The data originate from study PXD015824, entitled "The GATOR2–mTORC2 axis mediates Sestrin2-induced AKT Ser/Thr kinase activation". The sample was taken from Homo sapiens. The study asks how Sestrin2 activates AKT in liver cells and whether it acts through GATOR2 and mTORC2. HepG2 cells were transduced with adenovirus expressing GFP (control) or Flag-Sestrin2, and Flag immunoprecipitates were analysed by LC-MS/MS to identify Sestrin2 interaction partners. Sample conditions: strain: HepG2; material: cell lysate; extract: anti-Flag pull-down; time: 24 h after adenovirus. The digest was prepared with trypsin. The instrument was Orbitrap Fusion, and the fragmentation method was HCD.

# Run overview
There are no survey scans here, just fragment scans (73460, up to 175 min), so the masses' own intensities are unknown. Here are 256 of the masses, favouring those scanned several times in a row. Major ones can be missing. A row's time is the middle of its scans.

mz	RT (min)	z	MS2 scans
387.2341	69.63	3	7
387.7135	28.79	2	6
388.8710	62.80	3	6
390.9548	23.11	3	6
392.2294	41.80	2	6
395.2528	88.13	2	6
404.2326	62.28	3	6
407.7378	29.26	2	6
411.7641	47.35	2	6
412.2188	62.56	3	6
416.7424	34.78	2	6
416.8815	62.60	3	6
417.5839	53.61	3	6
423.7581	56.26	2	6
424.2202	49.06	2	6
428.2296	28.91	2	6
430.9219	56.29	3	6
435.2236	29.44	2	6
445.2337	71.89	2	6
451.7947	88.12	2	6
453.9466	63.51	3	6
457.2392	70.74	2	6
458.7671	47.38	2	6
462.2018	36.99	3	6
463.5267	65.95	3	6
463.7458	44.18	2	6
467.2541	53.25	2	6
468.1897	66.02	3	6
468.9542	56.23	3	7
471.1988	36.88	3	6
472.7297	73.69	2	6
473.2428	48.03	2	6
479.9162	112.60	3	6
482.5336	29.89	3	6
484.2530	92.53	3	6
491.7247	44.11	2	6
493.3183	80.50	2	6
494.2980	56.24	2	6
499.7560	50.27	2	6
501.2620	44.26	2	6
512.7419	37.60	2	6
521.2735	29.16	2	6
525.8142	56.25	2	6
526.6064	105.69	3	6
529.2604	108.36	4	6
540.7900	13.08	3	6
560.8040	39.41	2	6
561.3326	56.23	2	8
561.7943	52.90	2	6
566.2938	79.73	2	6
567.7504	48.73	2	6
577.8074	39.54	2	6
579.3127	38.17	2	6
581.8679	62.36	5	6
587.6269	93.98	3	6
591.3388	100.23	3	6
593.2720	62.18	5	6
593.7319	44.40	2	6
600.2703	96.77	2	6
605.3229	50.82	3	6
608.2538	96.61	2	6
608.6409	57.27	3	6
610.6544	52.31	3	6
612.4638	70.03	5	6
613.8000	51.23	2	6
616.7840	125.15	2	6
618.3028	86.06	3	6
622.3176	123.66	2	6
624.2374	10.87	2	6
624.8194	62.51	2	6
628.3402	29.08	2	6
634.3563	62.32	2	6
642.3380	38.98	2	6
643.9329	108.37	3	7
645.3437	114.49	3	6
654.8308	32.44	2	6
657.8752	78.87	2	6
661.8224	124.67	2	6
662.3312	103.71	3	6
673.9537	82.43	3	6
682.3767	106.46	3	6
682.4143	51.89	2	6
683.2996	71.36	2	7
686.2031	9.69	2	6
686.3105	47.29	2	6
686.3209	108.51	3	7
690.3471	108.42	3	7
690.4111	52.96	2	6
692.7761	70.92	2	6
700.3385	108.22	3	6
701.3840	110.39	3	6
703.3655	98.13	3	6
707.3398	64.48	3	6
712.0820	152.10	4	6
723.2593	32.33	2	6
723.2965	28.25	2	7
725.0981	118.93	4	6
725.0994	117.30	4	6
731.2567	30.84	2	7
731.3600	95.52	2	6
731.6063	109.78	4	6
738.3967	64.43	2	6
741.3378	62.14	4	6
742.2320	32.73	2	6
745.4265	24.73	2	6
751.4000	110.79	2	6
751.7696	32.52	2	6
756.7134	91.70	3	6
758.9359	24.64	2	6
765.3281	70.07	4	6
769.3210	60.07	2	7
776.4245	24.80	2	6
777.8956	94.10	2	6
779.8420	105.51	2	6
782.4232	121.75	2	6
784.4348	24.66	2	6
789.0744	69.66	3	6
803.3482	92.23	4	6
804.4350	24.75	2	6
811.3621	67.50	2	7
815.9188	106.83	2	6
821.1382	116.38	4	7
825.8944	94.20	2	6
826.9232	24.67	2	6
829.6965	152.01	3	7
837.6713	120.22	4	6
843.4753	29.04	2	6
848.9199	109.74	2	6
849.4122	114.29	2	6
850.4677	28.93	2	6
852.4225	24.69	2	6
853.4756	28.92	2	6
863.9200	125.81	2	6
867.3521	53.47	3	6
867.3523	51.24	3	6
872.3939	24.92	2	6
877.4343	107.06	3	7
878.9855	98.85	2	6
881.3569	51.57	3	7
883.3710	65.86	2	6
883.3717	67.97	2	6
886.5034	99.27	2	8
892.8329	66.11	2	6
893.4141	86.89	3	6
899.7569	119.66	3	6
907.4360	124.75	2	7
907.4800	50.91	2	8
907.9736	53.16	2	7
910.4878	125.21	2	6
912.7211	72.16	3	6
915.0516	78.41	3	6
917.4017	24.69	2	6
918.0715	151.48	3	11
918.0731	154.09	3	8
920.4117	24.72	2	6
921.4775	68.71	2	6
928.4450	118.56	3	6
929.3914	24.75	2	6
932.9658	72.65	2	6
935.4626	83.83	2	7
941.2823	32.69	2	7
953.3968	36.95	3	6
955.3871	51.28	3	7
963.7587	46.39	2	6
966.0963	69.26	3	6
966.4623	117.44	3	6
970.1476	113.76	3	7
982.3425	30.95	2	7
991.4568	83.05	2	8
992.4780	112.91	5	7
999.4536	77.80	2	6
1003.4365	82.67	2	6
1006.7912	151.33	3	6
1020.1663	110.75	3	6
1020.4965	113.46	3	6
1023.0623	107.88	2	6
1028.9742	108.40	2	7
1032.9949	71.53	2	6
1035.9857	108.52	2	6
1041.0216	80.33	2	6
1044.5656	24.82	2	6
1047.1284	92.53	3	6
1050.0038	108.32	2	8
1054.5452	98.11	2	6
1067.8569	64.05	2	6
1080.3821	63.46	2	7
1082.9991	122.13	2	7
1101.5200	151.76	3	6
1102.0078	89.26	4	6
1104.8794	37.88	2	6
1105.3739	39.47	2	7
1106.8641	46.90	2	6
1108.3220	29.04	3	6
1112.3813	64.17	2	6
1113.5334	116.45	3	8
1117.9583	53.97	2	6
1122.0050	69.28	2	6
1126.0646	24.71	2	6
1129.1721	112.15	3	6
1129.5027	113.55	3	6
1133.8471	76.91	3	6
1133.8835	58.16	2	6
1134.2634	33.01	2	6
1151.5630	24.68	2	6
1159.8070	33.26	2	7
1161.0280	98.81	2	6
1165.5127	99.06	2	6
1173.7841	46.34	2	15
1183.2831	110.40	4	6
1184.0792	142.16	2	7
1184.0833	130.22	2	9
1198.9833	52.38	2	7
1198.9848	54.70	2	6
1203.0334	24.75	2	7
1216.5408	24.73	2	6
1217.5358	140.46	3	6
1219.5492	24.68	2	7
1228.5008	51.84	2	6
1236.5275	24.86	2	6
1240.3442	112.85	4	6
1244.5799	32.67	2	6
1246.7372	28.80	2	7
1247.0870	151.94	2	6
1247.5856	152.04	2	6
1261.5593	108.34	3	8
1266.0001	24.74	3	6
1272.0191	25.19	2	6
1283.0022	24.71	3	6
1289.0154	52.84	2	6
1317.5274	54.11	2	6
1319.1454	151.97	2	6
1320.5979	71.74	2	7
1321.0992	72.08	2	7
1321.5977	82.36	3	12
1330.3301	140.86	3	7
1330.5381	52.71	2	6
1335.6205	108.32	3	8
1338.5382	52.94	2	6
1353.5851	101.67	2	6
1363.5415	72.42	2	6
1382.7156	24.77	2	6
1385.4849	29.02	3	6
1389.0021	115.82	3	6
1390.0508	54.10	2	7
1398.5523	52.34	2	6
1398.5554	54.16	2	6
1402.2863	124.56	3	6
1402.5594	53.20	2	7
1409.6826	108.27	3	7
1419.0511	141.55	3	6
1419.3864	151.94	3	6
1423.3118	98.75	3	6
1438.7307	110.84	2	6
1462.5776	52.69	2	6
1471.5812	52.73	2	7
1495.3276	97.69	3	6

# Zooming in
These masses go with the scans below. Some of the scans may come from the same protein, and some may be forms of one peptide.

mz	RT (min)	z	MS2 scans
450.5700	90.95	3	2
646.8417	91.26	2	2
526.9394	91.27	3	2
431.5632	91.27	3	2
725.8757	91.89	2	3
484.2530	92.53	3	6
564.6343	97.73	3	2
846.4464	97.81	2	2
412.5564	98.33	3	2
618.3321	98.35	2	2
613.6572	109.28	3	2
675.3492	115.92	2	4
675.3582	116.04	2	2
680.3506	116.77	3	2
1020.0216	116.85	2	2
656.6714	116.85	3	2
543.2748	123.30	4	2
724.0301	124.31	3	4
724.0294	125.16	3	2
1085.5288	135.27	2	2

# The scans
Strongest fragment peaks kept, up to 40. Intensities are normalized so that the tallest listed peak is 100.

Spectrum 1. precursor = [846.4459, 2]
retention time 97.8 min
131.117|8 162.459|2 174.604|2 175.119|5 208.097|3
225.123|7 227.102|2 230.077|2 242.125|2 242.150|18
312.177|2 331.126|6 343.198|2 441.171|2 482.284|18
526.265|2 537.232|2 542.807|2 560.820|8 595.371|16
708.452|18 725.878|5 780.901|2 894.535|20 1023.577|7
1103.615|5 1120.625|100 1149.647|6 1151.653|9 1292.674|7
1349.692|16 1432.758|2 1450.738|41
Annotated peaks: 175.119 is y1, 225.123 is b2-NH3, 227.102 is internal PE, 230.077 is internal GGD, 242.150 is b2, 312.177 is y2, 331.126 is internal TGGD, 343.198 is b3, 482.284 is y4, 526.265 is internal PEWL, 560.820 is y9++, 595.371 is y5, 708.452 is y6, 725.878 is y13++, 780.901 is y14-H2O++, 894.535 is y7, 1023.577 is y8, 1103.615 is y9-NH3, 1120.625 is y9, 1292.674 is y11, 1349.692 is y12, 1450.738 is y13
Leading candidate: LQTGGDPEWLLGLHR [near certain, 99%]
Source protein: Sestrin-2 (SESN2, P58004)

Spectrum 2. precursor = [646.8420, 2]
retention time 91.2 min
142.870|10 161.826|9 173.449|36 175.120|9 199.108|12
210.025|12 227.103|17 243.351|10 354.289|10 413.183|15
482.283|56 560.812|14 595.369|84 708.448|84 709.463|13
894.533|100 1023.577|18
Compared with scan 1, the neutral mass is about 399.21 Da lighter. The peaks in common include that scan's y1, y4, y5, y6, y7, y8 and y9++.
Annotated peaks: 175.120 is y1, 199.108 is internal PE-CO, 227.103 is internal PE, 413.183 is internal PEW, 482.283 is y4, 560.812 is y9++, 595.369 is y5, 708.448 is y6, 894.533 is y7, 1023.577 is y8
Leading candidate: GDPEWLLGLHR [near certain, 99%]
Source protein: Sestrin-2 (SESN2, P58004)

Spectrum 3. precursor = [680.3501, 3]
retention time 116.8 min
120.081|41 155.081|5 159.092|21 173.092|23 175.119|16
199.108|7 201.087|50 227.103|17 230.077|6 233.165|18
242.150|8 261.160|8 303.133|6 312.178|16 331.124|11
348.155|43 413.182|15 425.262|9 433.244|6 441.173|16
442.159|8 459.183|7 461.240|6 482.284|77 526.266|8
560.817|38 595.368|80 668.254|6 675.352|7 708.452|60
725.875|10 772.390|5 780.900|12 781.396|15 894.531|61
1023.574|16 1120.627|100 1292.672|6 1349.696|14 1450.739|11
Against scan 1, the neutral mass is about 347.15 Da heavier. Recurring here: scan 1's y7, y8, y9, y9++, y11, y12, y13 and y13++.
Annotated peaks: 120.081 is imm. F, 159.092 is imm. W, 173.092 is a2, 175.119 is y1, 199.108 is internal PE-CO, 201.087 is b2, 227.103 is internal PE, 230.077 is internal GGD, 233.165 is internal FL-CO, 242.150 is internal LQ, 261.160 is internal FL, 312.178 is y2, 331.124 is internal TGGD, 348.155 is b3, 413.182 is internal PEW, 425.262 is y3, 433.244 is a4, 461.240 is b4, 482.284 is y4, 526.266 is internal PEWL, 560.817 is y9++, 595.368 is y5, 675.352 is y12++, 708.452 is y6, 725.875 is y13++, 780.900 is y14-H2O++, 781.396 is y14-NH3++, 894.531 is y7, 1023.574 is y8, 1120.627 is y9, 1292.672 is y11, 1349.696 is y12, 1450.739 is y13
Leading candidate: AEFLQTGGDPEWLLGLHR [near certain, 99%]
Source protein: Sestrin-2 (SESN2, P58004)

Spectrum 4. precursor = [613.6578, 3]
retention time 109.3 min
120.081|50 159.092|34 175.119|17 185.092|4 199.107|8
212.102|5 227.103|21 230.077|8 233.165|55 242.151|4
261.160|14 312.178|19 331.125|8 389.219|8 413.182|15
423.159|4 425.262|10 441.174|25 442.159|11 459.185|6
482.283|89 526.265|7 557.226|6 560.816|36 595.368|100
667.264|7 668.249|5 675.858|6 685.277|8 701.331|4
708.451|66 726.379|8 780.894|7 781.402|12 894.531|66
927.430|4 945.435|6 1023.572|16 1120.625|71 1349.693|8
Relative to scan 1, the neutral mass is about 147.07 Da heavier. The peaks in common include that scan's y4, y5, y6, y7, y8, y9, y9++ and y12. Shifted by that mass: that scan's b2 to 389.219 (b3 here).
Annotated peaks: 120.081 is imm. F, 159.092 is imm. W, 175.119 is y1, 199.107 is internal PE-CO, 227.103 is internal PE, 230.077 is internal GGD, 233.165 is a2, 242.151 is internal LQ, 261.160 is b2, 312.178 is y2, 331.125 is internal TGGD, 389.219 is b3, 413.182 is internal PEW, 425.262 is y3, 482.283 is y4, 526.265 is internal PEWL, 560.816 is y9++, 595.368 is y5, 701.331 is b7-H2O, 708.451 is y6, 780.894 is y14-H2O++, 781.402 is y14-H2O++ isotope, 894.531 is y7, 945.435 is b9, 1023.572 is y8, 1120.625 is y9, 1349.693 is y12
Leading candidate: FLQTGGDPEWLLGLHR [near certain, 99%]
Source protein: Sestrin-2 (SESN2, P58004)

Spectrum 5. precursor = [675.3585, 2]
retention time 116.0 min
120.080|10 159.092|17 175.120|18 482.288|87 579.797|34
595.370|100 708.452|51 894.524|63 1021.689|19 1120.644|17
Against scan 2, this peptide measures about 57.03 Da heavier. Recurring here: scan 2's y1, y4, y5, y6 and y7.
Annotated peaks: 159.092 is imm. W, 175.120 is y1, 482.288 is y4, 595.370 is y5, 708.452 is y6, 894.524 is y7, 1120.644 is y9
Leading candidate: GGDPEWLLGLHR [very likely, 90%]
Source protein: Sestrin-2 (SESN2, P58004)

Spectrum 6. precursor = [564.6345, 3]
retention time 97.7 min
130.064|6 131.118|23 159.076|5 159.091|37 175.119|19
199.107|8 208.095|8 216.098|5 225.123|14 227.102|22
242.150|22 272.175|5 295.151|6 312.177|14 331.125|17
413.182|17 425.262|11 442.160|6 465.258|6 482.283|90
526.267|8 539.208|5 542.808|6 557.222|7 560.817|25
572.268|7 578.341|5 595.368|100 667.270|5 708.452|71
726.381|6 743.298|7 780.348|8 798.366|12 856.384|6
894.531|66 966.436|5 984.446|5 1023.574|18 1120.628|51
The same neutral mass as scan 1, in a different charge state and at about the same time. The peaks in common include that scan's y2, y4, y5, y6, y7, y8, y9 and y9++.
Annotated peaks: 159.076 is internal TG, 159.091 is imm. W, 175.119 is y1, 199.107 is internal PE-CO, 216.098 is internal TGG, 225.123 is b2-NH3, 227.102 is internal PE, 242.150 is b2, 295.151 is y2-NH3, 312.177 is y2, 331.125 is internal TGGD, 413.182 is internal PEW, 425.262 is y3, 465.258 is y4-NH3, 482.283 is y4, 526.267 is internal PEWL, 560.817 is y9++, 572.268 is b6, 578.341 is y5-NH3, 595.368 is y5, 708.452 is y6, 780.348 is b8-H2O, 798.366 is b8, 894.531 is y7, 966.436 is b9-H2O, 984.446 is b9, 1023.574 is y8, 1120.628 is y9
Leading candidate: LQTGGDPEWLLGLHR [near certain, 99%]
Source protein: Sestrin-2 (SESN2, P58004)

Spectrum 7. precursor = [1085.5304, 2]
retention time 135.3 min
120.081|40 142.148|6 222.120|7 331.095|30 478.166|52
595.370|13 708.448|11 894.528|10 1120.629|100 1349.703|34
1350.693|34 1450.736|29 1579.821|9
Against scan 3, the neutral mass is about 131.02 Da heavier. Shared peaks include that scan's y5, y6, y7, y9, y12 and y13.
Annotated peaks: 120.081 is imm. F, 595.370 is y5, 708.448 is y6, 894.528 is y7, 1120.629 is y9, 1349.703 is y12, 1450.736 is y13
Leading candidate: MAEFLQTGGDPEWLLGLHR [very likely, 90%]
Source protein: Sestrin-2 (SESN2, P58004)

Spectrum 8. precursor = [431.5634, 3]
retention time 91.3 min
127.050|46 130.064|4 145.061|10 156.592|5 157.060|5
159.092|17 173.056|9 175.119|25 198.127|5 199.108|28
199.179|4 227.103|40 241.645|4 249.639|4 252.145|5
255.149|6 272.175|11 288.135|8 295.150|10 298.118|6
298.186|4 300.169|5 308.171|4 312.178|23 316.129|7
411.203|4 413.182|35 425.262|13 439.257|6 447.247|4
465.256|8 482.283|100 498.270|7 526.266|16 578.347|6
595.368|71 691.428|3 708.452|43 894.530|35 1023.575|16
Same neutral mass as scan 2, in a different charge state and at about the same time. The peaks in common include scan 2's y1, y4, y5, y6, y7 and y8.
Annotated peaks: 145.061 is a2, 156.592 is y2++, 159.092 is imm. W, 173.056 is b2, 175.119 is y1, 199.108 is internal PE-CO, 227.103 is internal PE, 241.645 is y4++, 272.175 is internal WL-CO, 288.135 is internal EW-CO, 295.150 is y2-NH3, 298.118 is internal EW-H2O, 298.186 is y5++, 300.169 is internal WL, 308.171 is internal GLH, 312.178 is y2, 316.129 is internal EW, 413.182 is internal PEW, 425.262 is y3, 439.257 is y7-NH3++, 465.256 is y4-NH3, 482.283 is y4, 526.266 is internal PEWL, 595.368 is y5, 691.428 is y6-NH3, 708.452 is y6, 894.530 is y7, 1023.575 is y8
Leading candidate: GDPEWLLGLHR [near certain, 99%]
Source protein: Sestrin-2 (SESN2, P58004)

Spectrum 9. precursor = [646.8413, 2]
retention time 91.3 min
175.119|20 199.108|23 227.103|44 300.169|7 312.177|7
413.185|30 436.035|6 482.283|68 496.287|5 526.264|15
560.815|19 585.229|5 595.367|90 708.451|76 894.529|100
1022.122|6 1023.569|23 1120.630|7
Same neutral mass as scan 8, in a different charge state and at about the same time. Recurring here: that scan's y1, y2, y4, y5, y6, y7 and y8.
Annotated peaks: 175.119 is y1, 199.108 is internal PE-CO, 227.103 is internal PE, 300.169 is internal WL, 312.177 is y2, 482.283 is y4, 526.264 is internal PEWL, 560.815 is y9++, 585.229 is b5, 595.367 is y5, 708.451 is y6, 894.529 is y7, 1023.569 is y8, 1120.630 is y9
Leading candidate: GDPEWLLGLHR [near certain, 99%]
Source protein: Sestrin-2 (SESN2, P58004)

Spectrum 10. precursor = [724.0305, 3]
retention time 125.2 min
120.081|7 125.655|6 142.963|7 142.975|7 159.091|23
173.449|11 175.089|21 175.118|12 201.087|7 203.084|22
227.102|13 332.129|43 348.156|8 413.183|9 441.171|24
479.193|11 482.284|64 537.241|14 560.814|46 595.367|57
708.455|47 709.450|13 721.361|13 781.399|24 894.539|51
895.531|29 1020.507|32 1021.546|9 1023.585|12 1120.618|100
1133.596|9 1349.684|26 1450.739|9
Same neutral mass as scan 7, at another charge, but 10 min earlier. The peaks in common include that scan's y5, y6, y7, y9, y12 and y13.
Annotated peaks: 120.081 is imm. F, 159.091 is imm. W, 175.089 is a2, 175.118 is y1, 201.087 is internal AE, 203.084 is b2, 227.102 is internal PE, 332.129 is b3, 348.156 is internal AEF, 413.183 is internal PEW, 479.193 is b4, 482.284 is y4, 560.814 is y9++, 595.367 is y5, 708.455 is y6, 781.399 is y14-NH3++, 894.539 is y7, 1023.585 is y8, 1120.618 is y9, 1349.684 is y12, 1450.739 is y13
Leading candidate: MAEFLQTGGDPEWLLGLHR [near certain, 99%]
Source protein: Sestrin-2 (SESN2, P58004)

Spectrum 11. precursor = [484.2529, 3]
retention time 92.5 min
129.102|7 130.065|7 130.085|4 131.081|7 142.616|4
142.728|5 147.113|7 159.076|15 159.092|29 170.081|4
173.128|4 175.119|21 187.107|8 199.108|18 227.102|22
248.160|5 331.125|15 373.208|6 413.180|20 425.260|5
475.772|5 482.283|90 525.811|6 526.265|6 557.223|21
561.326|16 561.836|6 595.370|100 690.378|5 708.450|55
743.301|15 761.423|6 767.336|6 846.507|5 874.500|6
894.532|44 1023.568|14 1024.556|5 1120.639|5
Relative to scan 5, this peptide measures about 101.03 Da heavier. Shared peaks include scan 5's y1, y4, y5, y6, y7 and y9.
Annotated peaks: 131.081 is a2, 159.076 is b2, 159.092 is imm. W, 175.119 is y1, 199.108 is internal PE-CO, 227.102 is internal PE, 331.125 is b4, 413.180 is internal PEW, 425.260 is y3, 482.283 is y4, 526.265 is internal PEWL, 557.223 is b6, 595.370 is y5, 708.450 is y6, 743.301 is b7, 894.532 is y7, 1023.568 is y8, 1120.639 is y9
Leading candidate: TGGDPEWLLGLHR [near certain, 99%]
Source protein: Sestrin-2 (SESN2, P58004)

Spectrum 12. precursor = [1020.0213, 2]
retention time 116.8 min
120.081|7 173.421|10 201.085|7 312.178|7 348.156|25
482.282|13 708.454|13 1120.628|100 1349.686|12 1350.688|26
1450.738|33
The same neutral mass as scan 3, at another charge and at about the same time. Recurring here: that scan's b2, b3, y2, y4, y6, y9, y12 and y13.
Annotated peaks: 120.081 is imm. F, 201.085 is b2, 312.178 is y2, 348.156 is b3, 482.282 is y4, 708.454 is y6, 1120.628 is y9, 1349.686 is y12, 1450.738 is y13
Leading candidate: AEFLQTGGDPEWLLGLHR [very likely, 90%]
Source protein: Sestrin-2 (SESN2, P58004)

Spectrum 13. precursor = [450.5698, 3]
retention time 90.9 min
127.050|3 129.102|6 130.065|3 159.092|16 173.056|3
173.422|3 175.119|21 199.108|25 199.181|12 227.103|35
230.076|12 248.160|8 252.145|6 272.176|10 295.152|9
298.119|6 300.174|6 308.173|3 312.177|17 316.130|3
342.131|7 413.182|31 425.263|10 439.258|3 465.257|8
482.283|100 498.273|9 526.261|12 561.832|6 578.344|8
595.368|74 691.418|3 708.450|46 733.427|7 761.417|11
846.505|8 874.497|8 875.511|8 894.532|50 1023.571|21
Same neutral mass as scan 5, at another charge, but 25 min earlier. Recurring here: that scan's y1, y4, y5, y6 and y7.
Annotated peaks: 159.092 is imm. W, 173.056 is internal GD, 175.119 is y1, 199.108 is internal PE-CO, 227.103 is internal PE, 230.076 is b3, 295.152 is y2-NH3, 298.119 is internal EW-H2O, 308.173 is internal GLH, 312.177 is y2, 316.130 is internal EW, 342.131 is internal DPE, 413.182 is internal PEW, 425.263 is y3, 439.258 is y7-NH3++, 465.257 is y4-NH3, 482.283 is y4, 578.344 is y5-NH3, 595.368 is y5, 691.418 is y6-NH3, 708.450 is y6, 894.532 is y7, 1023.571 is y8
Leading candidate: GGDPEWLLGLHR [near certain, 99%]
Source protein: Sestrin-2 (SESN2, P58004)

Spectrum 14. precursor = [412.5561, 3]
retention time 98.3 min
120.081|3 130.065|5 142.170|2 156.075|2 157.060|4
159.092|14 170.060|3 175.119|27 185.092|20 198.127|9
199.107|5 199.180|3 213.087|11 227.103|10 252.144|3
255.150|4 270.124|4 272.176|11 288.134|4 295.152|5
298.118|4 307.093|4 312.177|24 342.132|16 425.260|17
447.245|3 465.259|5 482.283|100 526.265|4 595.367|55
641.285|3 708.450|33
Against scan 9, the neutral mass is about 57.02 Da lighter. Recurring here: that scan's y1, y2, y4, y5 and y6.
Annotated peaks: 159.092 is imm. W, 175.119 is y1, 185.092 is a2, 199.107 is internal PE-CO, 213.087 is b2, 227.103 is internal PE, 295.152 is y2-NH3, 312.177 is y2, 342.132 is b3, 425.260 is y3, 465.259 is y4-NH3, 482.283 is y4, 526.265 is internal PEWL, 595.367 is y5, 708.450 is y6
Leading candidate: DPEWLLGLHR [near certain, 99%]
Source protein: Sestrin-2 (SESN2, P58004)

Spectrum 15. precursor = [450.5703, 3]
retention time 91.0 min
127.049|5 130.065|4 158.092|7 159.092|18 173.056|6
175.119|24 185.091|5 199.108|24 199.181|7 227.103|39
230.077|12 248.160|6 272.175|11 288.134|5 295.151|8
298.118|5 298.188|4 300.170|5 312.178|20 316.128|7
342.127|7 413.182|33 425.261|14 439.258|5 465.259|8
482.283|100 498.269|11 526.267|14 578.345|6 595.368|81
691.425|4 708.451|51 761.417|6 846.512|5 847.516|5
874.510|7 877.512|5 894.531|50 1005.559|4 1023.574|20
The same precursor as scan 13 and at about the same time. Recurring here: scan 13's y1, y2, y3, y4, y5, y6, y7 and y8.
Annotated peaks: 158.092 is y1-NH3, 159.092 is imm. W, 173.056 is internal GD, 175.119 is y1, 199.108 is internal PE-CO, 227.103 is internal PE, 230.077 is b3, 272.175 is internal WL-CO, 288.134 is internal EW-CO, 295.151 is y2-NH3, 298.118 is internal EW-H2O, 298.188 is y5++, 300.170 is internal WL, 312.178 is y2, 316.128 is internal EW, 342.127 is internal DPE, 413.182 is internal PEW, 425.261 is y3, 439.258 is y7-NH3++, 465.259 is y4-NH3, 482.283 is y4, 526.267 is internal PEWL, 578.345 is y5-NH3, 595.368 is y5, 691.425 is y6-NH3, 708.451 is y6, 877.512 is y7-NH3, 894.531 is y7, 1005.559 is y8-H2O, 1023.574 is y8
Leading candidate: GGDPEWLLGLHR [near certain, 99%]
Source protein: Sestrin-2 (SESN2, P58004)

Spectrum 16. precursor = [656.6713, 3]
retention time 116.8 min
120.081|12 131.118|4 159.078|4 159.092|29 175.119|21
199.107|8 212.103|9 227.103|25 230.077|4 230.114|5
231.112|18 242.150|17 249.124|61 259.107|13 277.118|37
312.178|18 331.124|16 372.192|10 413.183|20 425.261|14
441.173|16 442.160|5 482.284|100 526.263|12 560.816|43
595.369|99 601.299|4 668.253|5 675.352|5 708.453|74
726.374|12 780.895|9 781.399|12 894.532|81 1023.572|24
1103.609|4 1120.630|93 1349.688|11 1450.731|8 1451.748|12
Compared with scan 12, this peptide measures about 71.04 Da lighter. Shared peaks include that scan's y2, y4, y6, y9, y12 and y13. Moved by the same mass: scan 12's b3 to 277.118 (b2 here).
Annotated peaks: 120.081 is imm. F, 159.078 is internal TG, 159.092 is imm. W, 175.119 is y1, 199.107 is internal PE-CO, 212.103 is internal QT-H2O, 227.103 is internal PE, 230.077 is internal GGD, 230.114 is internal QT, 242.150 is internal LQ, 249.124 is a2, 259.107 is b2-H2O, 277.118 is b2, 312.178 is y2, 331.124 is internal TGGD, 372.192 is b3-H2O, 413.183 is internal PEW, 425.261 is y3, 482.284 is y4, 526.263 is internal PEWL, 560.816 is y9++, 595.369 is y5, 601.299 is b5-H2O, 675.352 is y12++, 708.453 is y6, 780.895 is y14-H2O++, 781.399 is y14-H2O++ isotope, 894.532 is y7, 1023.572 is y8, 1120.630 is y9, 1349.688 is y12, 1450.731 is y13
Leading candidate: EFLQTGGDPEWLLGLHR [near certain, 99%]
Source protein: Sestrin-2 (SESN2, P58004)

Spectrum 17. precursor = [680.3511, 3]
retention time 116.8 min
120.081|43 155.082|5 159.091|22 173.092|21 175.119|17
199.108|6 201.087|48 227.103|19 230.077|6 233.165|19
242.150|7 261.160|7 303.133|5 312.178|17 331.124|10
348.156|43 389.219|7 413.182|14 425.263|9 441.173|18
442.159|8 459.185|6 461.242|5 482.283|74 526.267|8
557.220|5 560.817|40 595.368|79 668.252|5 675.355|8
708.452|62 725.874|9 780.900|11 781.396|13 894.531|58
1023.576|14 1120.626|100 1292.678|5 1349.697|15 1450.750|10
The same precursor as scan 3 and at about the same time. The peaks in common include that scan's y8, y9, y9++, y11, y12, y12++, y13 and y13++.
Annotated peaks: 120.081 is imm. F, 159.091 is imm. W, 173.092 is a2, 175.119 is y1, 199.108 is internal PE-CO, 201.087 is b2, 227.103 is internal PE, 230.077 is internal GGD, 233.165 is internal FL-CO, 242.150 is internal LQ, 261.160 is internal FL, 312.178 is y2, 331.124 is internal TGGD, 348.156 is b3, 389.219 is internal FLQ, 413.182 is internal PEW, 425.263 is y3, 461.242 is b4, 482.283 is y4, 526.267 is internal PEWL, 560.817 is y9++, 595.368 is y5, 675.355 is y12++, 708.452 is y6, 725.874 is y13++, 780.900 is y14-H2O++, 781.396 is y14-NH3++, 894.531 is y7, 1023.576 is y8, 1120.626 is y9, 1292.678 is y11, 1349.697 is y12, 1450.750 is y13
Leading candidate: AEFLQTGGDPEWLLGLHR [near certain, 99%]
Source protein: Sestrin-2 (SESN2, P58004)

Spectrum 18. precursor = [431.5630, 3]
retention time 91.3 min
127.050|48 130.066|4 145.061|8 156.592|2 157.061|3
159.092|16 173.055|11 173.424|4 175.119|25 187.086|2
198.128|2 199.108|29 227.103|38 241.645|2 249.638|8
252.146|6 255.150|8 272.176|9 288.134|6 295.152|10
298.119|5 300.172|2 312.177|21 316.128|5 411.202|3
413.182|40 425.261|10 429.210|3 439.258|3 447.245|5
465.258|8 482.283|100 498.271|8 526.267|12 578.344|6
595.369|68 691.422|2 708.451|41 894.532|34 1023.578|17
Same neutral mass as scan 9, at another charge and at about the same time. The peaks in common include scan 9's y1, y2, y4, y5, y6, y7 and y8.
Annotated peaks: 145.061 is a2, 156.592 is y2++, 159.092 is imm. W, 173.055 is b2, 175.119 is y1, 199.108 is internal PE-CO, 227.103 is internal PE, 241.645 is y4++, 272.176 is internal WL-CO, 288.134 is internal EW-CO, 295.152 is y2-NH3, 298.119 is internal EW-H2O, 300.172 is internal WL, 312.177 is y2, 316.128 is internal EW, 411.202 is internal EWL-H2O, 413.182 is internal PEW, 425.261 is y3, 429.210 is internal EWL, 439.258 is y7-NH3++, 465.258 is y4-NH3, 482.283 is y4, 526.267 is internal PEWL, 578.344 is y5-NH3, 595.369 is y5, 691.422 is y6-NH3, 708.451 is y6, 894.532 is y7, 1023.578 is y8
Leading candidate: GDPEWLLGLHR [near certain, 99%]
Source protein: Sestrin-2 (SESN2, P58004)

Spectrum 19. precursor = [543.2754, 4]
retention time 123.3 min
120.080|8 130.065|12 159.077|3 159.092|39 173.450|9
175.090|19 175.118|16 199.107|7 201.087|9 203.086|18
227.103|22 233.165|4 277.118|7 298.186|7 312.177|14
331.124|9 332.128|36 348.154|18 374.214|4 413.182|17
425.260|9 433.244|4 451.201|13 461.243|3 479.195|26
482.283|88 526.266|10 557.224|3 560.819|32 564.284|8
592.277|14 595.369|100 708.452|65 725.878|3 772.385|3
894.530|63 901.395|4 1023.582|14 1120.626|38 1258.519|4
The same neutral mass as scan 10, in a different charge state, but 2 min earlier. Shared peaks include scan 10's y1, y4, y5, y6, y7, y8, y9 and y9++.
Annotated peaks: 120.080 is imm. F, 159.077 is internal TG, 159.092 is imm. W, 175.090 is a2, 175.118 is y1, 199.107 is internal PE-CO, 201.087 is internal AE, 203.086 is b2, 227.103 is internal PE, 277.118 is internal EF, 298.186 is y5++, 312.177 is y2, 331.124 is internal TGGD, 332.128 is b3, 348.154 is internal AEF, 374.214 is y9+++, 413.182 is internal PEW, 425.260 is y3, 451.201 is a4, 479.195 is b4, 482.283 is y4, 526.266 is internal PEWL, 560.819 is y9++, 564.284 is a5, 592.277 is b5, 595.369 is y5, 708.452 is y6, 725.878 is y13++, 894.530 is y7, 1023.582 is y8, 1120.626 is y9
Leading candidate: MAEFLQTGGDPEWLLGLHR [near certain, 99%]
Source protein: Sestrin-2 (SESN2, P58004)

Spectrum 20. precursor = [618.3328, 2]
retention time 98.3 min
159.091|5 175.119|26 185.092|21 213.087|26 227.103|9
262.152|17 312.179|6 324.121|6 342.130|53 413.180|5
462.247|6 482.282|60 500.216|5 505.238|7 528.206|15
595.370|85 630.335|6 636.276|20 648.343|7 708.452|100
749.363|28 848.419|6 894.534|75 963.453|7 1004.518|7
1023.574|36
Same neutral mass as scan 14, at another charge and at about the same time. Recurring here: scan 14's b2, b3, y1, y2, y4, y5 and y6.
Annotated peaks: 159.091 is imm. W, 175.119 is y1, 185.092 is a2, 213.087 is b2, 227.103 is internal PE, 312.179 is y2, 324.121 is b3-H2O, 342.130 is b3, 413.180 is internal PEW, 482.282 is y4, 500.216 is a4, 528.206 is b4, 595.370 is y5, 708.452 is y6, 894.534 is y7, 1023.574 is y8
Leading candidate: DPEWLLGLHR [near certain, 99%]
Source protein: Sestrin-2 (SESN2, P58004)

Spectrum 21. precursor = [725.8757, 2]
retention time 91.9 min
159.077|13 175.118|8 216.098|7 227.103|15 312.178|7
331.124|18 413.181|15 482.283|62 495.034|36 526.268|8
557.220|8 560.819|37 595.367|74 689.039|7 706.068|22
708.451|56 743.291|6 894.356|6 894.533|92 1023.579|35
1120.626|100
Same neutral mass as scan 11, in a different charge state. Shared peaks include scan 11's b6, y1, y4, y5, y6, y7, y8 and y9.
Annotated peaks: 159.077 is b2, 175.118 is y1, 216.098 is b3, 227.103 is internal PE, 312.178 is y2, 331.124 is b4, 413.181 is internal PEW, 482.283 is y4, 526.268 is internal PEWL, 557.220 is b6, 560.819 is y9++, 595.367 is y5, 708.451 is y6, 894.533 is y7, 1023.579 is y8, 1120.626 is y9
Leading candidate: TGGDPEWLLGLHR [near certain, 99%]
Source protein: Sestrin-2 (SESN2, P58004)

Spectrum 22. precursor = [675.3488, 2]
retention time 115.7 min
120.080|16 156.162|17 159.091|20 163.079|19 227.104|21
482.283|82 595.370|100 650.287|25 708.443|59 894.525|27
The same neutral mass as scan 13, at another charge, but 25 min later. Recurring here: that scan's y4, y5, y6 and y7.
Annotated peaks: 159.091 is imm. W, 227.104 is internal PE, 482.283 is y4, 595.370 is y5, 708.443 is y6, 894.525 is y7
Leading candidate: GGDPEWLLGLHR [very likely, 85%]; none of these [long shot, 15%]
Source protein: Sestrin-2 (SESN2, P58004)

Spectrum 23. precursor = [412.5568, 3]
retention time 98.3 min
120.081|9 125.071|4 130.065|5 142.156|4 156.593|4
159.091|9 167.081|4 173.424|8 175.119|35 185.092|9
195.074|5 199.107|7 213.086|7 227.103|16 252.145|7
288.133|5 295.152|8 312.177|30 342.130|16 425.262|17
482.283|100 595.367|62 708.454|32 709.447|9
Same precursor as scan 14 and at about the same time. Recurring here: scan 14's b2, b3, y1, y2, y3, y4, y5 and y6.
Annotated peaks: 156.593 is y2++, 159.091 is imm. W, 175.119 is y1, 185.092 is a2, 195.074 is b2-H2O, 199.107 is internal PE-CO, 213.086 is b2, 227.103 is internal PE, 295.152 is y2-NH3, 312.177 is y2, 342.130 is b3, 425.262 is y3, 482.283 is y4, 595.367 is y5, 708.454 is y6
Leading candidate: DPEWLLGLHR [near certain, 99%]
Source protein: Sestrin-2 (SESN2, P58004)

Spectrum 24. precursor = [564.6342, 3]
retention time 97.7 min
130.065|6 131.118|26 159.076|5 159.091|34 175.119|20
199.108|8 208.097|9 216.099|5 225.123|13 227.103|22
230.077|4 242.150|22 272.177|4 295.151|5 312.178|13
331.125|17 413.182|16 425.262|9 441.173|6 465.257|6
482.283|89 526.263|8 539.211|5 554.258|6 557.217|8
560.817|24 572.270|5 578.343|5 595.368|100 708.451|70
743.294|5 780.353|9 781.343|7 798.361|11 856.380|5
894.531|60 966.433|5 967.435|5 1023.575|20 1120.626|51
The same precursor as scan 6 and at about the same time. Recurring here: that scan's y3, y4, y5, y6, y7, y8, y9 and y9++.
Annotated peaks: 159.076 is internal TG, 159.091 is imm. W, 175.119 is y1, 199.108 is internal PE-CO, 216.099 is internal TGG, 225.123 is b2-NH3, 227.103 is internal PE, 230.077 is internal GGD, 242.150 is b2, 295.151 is y2-NH3, 312.178 is y2, 331.125 is internal TGGD, 413.182 is internal PEW, 425.262 is y3, 465.257 is y4-NH3, 482.283 is y4, 526.263 is internal PEWL, 554.258 is b6-H2O, 560.817 is y9++, 572.270 is b6, 578.343 is y5-NH3, 595.368 is y5, 708.451 is y6, 780.353 is b8-H2O, 781.343 is b8-NH3, 798.361 is b8, 894.531 is y7, 966.433 is b9-H2O, 967.435 is b9-H2O isotope, 1023.575 is y8, 1120.626 is y9
Leading candidate: LQTGGDPEWLLGLHR [near certain, 99%]
Source protein: Sestrin-2 (SESN2, P58004)

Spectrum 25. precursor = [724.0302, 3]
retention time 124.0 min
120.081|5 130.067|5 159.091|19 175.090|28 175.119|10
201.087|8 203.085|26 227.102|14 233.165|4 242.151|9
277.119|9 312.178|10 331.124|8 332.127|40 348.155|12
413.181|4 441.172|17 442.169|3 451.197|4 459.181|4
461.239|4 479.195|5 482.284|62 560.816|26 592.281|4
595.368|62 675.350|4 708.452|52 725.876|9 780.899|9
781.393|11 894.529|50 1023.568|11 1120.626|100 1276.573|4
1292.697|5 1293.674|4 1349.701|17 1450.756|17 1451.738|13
The same precursor as scan 10. The peaks in common include that scan's y5, y6, y7, y8, y9, y9++, y12 and y13.
Annotated peaks: 120.081 is imm. F, 159.091 is imm. W, 175.090 is a2, 175.119 is y1, 201.087 is internal AE, 203.085 is b2, 227.102 is internal PE, 242.151 is internal LQ, 277.119 is internal EF, 312.178 is y2, 331.124 is internal TGGD, 332.127 is b3, 348.155 is internal AEF, 413.181 is internal PEW, 461.239 is internal AEFL, 479.195 is b4, 482.284 is y4, 560.816 is y9++, 592.281 is b5, 595.368 is y5, 675.350 is y12++, 708.452 is y6, 725.876 is y13++, 780.899 is y14-H2O++, 781.393 is y14-NH3++, 894.529 is y7, 1023.568 is y8, 1120.626 is y9, 1349.701 is y12, 1450.756 is y13
Leading candidate: MAEFLQTGGDPEWLLGLHR [near certain, 99%]
Source protein: Sestrin-2 (SESN2, P58004)

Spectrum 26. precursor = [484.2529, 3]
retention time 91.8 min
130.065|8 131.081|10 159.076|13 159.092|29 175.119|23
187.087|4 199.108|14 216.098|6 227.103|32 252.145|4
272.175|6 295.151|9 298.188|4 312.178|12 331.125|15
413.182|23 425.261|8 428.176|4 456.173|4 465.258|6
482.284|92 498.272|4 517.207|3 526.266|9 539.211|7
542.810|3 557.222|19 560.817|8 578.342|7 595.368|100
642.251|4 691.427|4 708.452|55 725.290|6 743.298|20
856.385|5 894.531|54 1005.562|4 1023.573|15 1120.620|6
Same precursor as scan 11. Recurring here: scan 11's y1, y3, y4, y5, y6, y7, y8 and y9.
Annotated peaks: 131.081 is a2, 159.076 is b2, 159.092 is imm. W, 175.119 is y1, 199.108 is internal PE-CO, 216.098 is b3, 227.103 is internal PE, 295.151 is y2-NH3, 298.188 is y5++, 312.178 is y2, 331.125 is b4, 413.182 is internal PEW, 425.261 is y3, 428.176 is b5, 465.258 is y4-NH3, 482.284 is y4, 526.266 is internal PEWL, 539.211 is b6-H2O, 557.222 is b6, 560.817 is y9++, 578.342 is y5-NH3, 595.368 is y5, 691.427 is y6-NH3, 708.452 is y6, 725.290 is b7-H2O, 743.298 is b7, 856.385 is b8, 894.531 is y7, 1005.562 is y8-H2O, 1023.573 is y8, 1120.620 is y9
Leading candidate: TGGDPEWLLGLHR [near certain, 99%]
Source protein: Sestrin-2 (SESN2, P58004)

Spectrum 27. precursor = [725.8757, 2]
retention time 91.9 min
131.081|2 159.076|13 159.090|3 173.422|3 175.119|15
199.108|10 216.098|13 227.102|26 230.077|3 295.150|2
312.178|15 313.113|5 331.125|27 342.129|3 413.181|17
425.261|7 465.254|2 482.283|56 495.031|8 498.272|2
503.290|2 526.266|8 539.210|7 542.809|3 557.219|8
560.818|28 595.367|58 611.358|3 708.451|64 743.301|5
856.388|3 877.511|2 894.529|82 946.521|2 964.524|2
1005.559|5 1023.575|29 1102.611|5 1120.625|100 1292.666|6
Same precursor as scan 21 and at about the same time. Recurring here: that scan's y2, y4, y5, y6, y7, y8, y9 and y9++.
Annotated peaks: 131.081 is a2, 159.076 is b2, 159.090 is imm. W, 175.119 is y1, 199.108 is internal PE-CO, 216.098 is b3, 227.102 is internal PE, 230.077 is internal GGD, 295.150 is y2-NH3, 312.178 is y2, 313.113 is b4-H2O, 331.125 is b4, 342.129 is internal DPE, 413.181 is internal PEW, 425.261 is y3, 465.254 is y4-NH3, 482.283 is y4, 503.290 is y8-H2O++, 526.266 is internal PEWL, 539.210 is b6-H2O, 557.219 is b6, 560.818 is y9++, 595.367 is y5, 708.451 is y6, 743.301 is b7, 856.388 is b8, 877.511 is y7-NH3, 894.529 is y7, 1005.559 is y8-H2O, 1023.575 is y8, 1102.611 is y9-H2O, 1120.625 is y9, 1292.666 is y11
Leading candidate: TGGDPEWLLGLHR [near certain, 99%]
Source protein: Sestrin-2 (SESN2, P58004)

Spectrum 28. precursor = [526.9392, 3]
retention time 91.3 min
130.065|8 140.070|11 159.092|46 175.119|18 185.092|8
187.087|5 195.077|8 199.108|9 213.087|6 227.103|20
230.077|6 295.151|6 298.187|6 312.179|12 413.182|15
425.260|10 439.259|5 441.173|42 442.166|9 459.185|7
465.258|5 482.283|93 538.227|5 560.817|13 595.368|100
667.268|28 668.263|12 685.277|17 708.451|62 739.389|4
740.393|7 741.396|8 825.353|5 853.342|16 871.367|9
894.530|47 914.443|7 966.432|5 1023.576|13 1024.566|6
Against scan 1, this peptide measures about 113.08 Da lighter. Shared peaks include scan 1's y1, y2, y4, y5, y6, y7, y8 and y9++.
Annotated peaks: 159.092 is imm. W, 175.119 is y1, 199.108 is internal PE-CO, 213.087 is b2-NH3, 227.103 is internal PE, 230.077 is internal GGD, 295.151 is y2-NH3, 298.187 is y5++, 312.179 is y2, 413.182 is internal PEW, 425.260 is y3, 439.259 is y7-NH3++, 441.173 is b5-H2O, 459.185 is b5, 465.258 is y4-NH3, 482.283 is y4, 538.227 is b6-H2O, 560.817 is y9++, 595.368 is y5, 667.268 is b7-H2O, 685.277 is b7, 708.451 is y6, 853.342 is b8-H2O, 871.367 is b8, 894.530 is y7, 966.432 is b9-H2O, 1023.576 is y8
Leading candidate: QTGGDPEWLLGLHR [near certain, 99%]
Source protein: Sestrin-2 (SESN2, P58004)

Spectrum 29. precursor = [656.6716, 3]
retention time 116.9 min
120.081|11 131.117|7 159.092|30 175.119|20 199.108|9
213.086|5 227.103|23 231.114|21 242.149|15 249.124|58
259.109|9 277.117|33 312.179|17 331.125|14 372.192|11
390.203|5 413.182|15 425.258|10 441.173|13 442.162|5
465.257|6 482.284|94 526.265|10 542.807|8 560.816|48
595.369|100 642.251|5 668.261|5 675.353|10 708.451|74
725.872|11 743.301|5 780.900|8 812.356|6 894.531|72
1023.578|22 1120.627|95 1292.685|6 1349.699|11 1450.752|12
The same precursor as scan 16 and at about the same time. Recurring here: scan 16's y6, y7, y8, y9, y9++, y12, y12++ and y13.
Annotated peaks: 120.081 is imm. F, 159.092 is imm. W, 175.119 is y1, 199.108 is internal PE-CO, 213.086 is internal DP, 227.103 is internal PE, 242.149 is internal LQ, 249.124 is a2, 259.109 is b2-H2O, 277.117 is b2, 312.179 is y2, 331.125 is internal TGGD, 372.192 is b3-H2O, 390.203 is b3, 413.182 is internal PEW, 425.258 is y3, 465.257 is y4-NH3, 482.284 is y4, 526.265 is internal PEWL, 560.816 is y9++, 595.369 is y5, 675.353 is y12++, 708.451 is y6, 725.872 is y13++, 780.900 is y14-H2O++, 894.531 is y7, 1023.578 is y8, 1120.627 is y9, 1292.685 is y11, 1349.699 is y12, 1450.752 is y13
Leading candidate: EFLQTGGDPEWLLGLHR [near certain, 99%]
Source protein: Sestrin-2 (SESN2, P58004)

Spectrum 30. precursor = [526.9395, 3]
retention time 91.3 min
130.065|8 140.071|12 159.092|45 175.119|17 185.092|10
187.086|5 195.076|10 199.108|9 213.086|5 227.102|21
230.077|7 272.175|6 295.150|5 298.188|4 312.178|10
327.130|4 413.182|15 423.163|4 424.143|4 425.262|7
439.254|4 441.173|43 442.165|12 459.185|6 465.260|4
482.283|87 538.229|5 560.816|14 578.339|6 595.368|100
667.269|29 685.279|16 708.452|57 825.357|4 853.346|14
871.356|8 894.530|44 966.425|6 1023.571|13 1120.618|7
The same precursor as scan 28 and at about the same time. The peaks in common include scan 28's y3, y4, y5, y5++, y6, y7, y8 and y9++.
Annotated peaks: 159.092 is imm. W, 175.119 is y1, 199.108 is internal PE-CO, 213.086 is b2-NH3, 227.102 is internal PE, 230.077 is internal GGD, 295.150 is y2-NH3, 298.188 is y5++, 312.178 is y2, 327.130 is b4-NH3, 413.182 is internal PEW, 425.262 is y3, 439.254 is y7-NH3++, 441.173 is b5-H2O, 459.185 is b5, 465.260 is y4-NH3, 482.283 is y4, 538.229 is b6-H2O, 560.816 is y9++, 578.339 is y5-NH3, 595.368 is y5, 667.269 is b7-H2O, 685.279 is b7, 708.452 is y6, 853.346 is b8-H2O, 871.356 is b8, 894.530 is y7, 966.425 is b9-H2O, 1023.571 is y8, 1120.618 is y9
Leading candidate: QTGGDPEWLLGLHR [near certain, 99%]
Source protein: Sestrin-2 (SESN2, P58004)

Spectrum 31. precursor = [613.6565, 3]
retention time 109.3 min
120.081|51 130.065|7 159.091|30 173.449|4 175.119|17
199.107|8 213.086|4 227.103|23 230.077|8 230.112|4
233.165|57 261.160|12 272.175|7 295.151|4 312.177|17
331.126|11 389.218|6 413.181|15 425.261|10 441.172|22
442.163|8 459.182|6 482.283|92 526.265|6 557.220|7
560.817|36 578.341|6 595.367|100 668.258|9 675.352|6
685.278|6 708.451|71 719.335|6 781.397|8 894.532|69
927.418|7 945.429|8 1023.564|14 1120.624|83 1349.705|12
Same precursor as scan 4 and at about the same time. Shared peaks include scan 4's y4, y5, y6, y7, y8, y9, y9++ and y12.
Annotated peaks: 120.081 is imm. F, 159.091 is imm. W, 175.119 is y1, 199.107 is internal PE-CO, 213.086 is internal DP, 227.103 is internal PE, 230.077 is internal GGD, 230.112 is internal QT, 233.165 is a2, 261.160 is b2, 295.151 is y2-NH3, 312.177 is y2, 331.126 is internal TGGD, 389.218 is b3, 413.181 is internal PEW, 425.261 is y3, 482.283 is y4, 526.265 is internal PEWL, 560.817 is y9++, 578.341 is y5-NH3, 595.367 is y5, 675.352 is y12++, 708.451 is y6, 719.335 is b7, 781.397 is y14-NH3++, 894.532 is y7, 927.418 is b9-H2O, 945.429 is b9, 1023.564 is y8, 1120.624 is y9, 1349.705 is y12
Leading candidate: FLQTGGDPEWLLGLHR [near certain, 99%]
Source protein: Sestrin-2 (SESN2, P58004)

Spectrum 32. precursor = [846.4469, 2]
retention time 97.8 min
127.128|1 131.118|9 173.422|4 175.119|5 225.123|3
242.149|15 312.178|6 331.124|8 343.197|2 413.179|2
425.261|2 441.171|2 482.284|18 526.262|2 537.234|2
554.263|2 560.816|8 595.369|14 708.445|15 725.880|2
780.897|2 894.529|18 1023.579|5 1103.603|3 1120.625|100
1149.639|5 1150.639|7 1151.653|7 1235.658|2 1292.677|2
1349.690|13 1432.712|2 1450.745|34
The same neutral mass as scan 24, in a different charge state and at about the same time. Shared peaks include scan 24's y3, y4, y5, y6, y7, y8, y9 and y9++.
Annotated peaks: 175.119 is y1, 225.123 is b2-NH3, 242.149 is b2, 312.178 is y2, 331.124 is internal TGGD, 343.197 is b3, 413.179 is internal PEW, 425.261 is y3, 482.284 is y4, 526.262 is internal PEWL, 554.263 is b6-H2O, 560.816 is y9++, 595.369 is y5, 708.445 is y6, 725.880 is y13++, 780.897 is y14-H2O++, 894.529 is y7, 1023.579 is y8, 1103.603 is y9-NH3, 1120.625 is y9, 1235.658 is y10, 1292.677 is y11, 1349.690 is y12, 1432.712 is y13-H2O, 1450.745 is y13
Leading candidate: LQTGGDPEWLLGLHR [near certain, 99%]
Source protein: Sestrin-2 (SESN2, P58004)

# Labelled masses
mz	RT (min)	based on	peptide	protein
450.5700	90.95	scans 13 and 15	GGDPEWLLGLHR	SESN2
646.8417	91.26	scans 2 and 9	GDPEWLLGLHR	SESN2
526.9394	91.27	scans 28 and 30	QTGGDPEWLLGLHR	SESN2
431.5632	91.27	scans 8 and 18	GDPEWLLGLHR	SESN2
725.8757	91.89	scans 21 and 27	TGGDPEWLLGLHR	SESN2
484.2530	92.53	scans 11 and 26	TGGDPEWLLGLHR	SESN2
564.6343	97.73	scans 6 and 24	LQTGGDPEWLLGLHR	SESN2
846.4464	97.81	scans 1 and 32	LQTGGDPEWLLGLHR	SESN2
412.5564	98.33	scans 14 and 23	DPEWLLGLHR	SESN2
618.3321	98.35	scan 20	DPEWLLGLHR	SESN2
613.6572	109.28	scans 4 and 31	FLQTGGDPEWLLGLHR	SESN2
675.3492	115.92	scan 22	GGDPEWLLGLHR	SESN2
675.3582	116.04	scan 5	GGDPEWLLGLHR	SESN2
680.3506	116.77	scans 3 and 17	AEFLQTGGDPEWLLGLHR	SESN2
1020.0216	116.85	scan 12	AEFLQTGGDPEWLLGLHR	SESN2
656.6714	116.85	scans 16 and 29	EFLQTGGDPEWLLGLHR	SESN2
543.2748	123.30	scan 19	MAEFLQTGGDPEWLLGLHR	SESN2
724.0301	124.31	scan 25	MAEFLQTGGDPEWLLGLHR	SESN2
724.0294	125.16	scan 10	MAEFLQTGGDPEWLLGLHR	SESN2
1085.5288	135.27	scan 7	MAEFLQTGGDPEWLLGLHR	SESN2

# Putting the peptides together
- Scans 1, 2, 3, 4, 5, 6, 7, 8, 9, 10, 11, 12, 13, 14, 15, 16, 17, 18, 19, 20, 21, 22, 23, 24, 25, 26, 27, 28, 29, 30, 31 and 32: 10 peptides of Sestrin-2 (SESN2, P58004). These scans cover residues 133-151 of its 480 residues.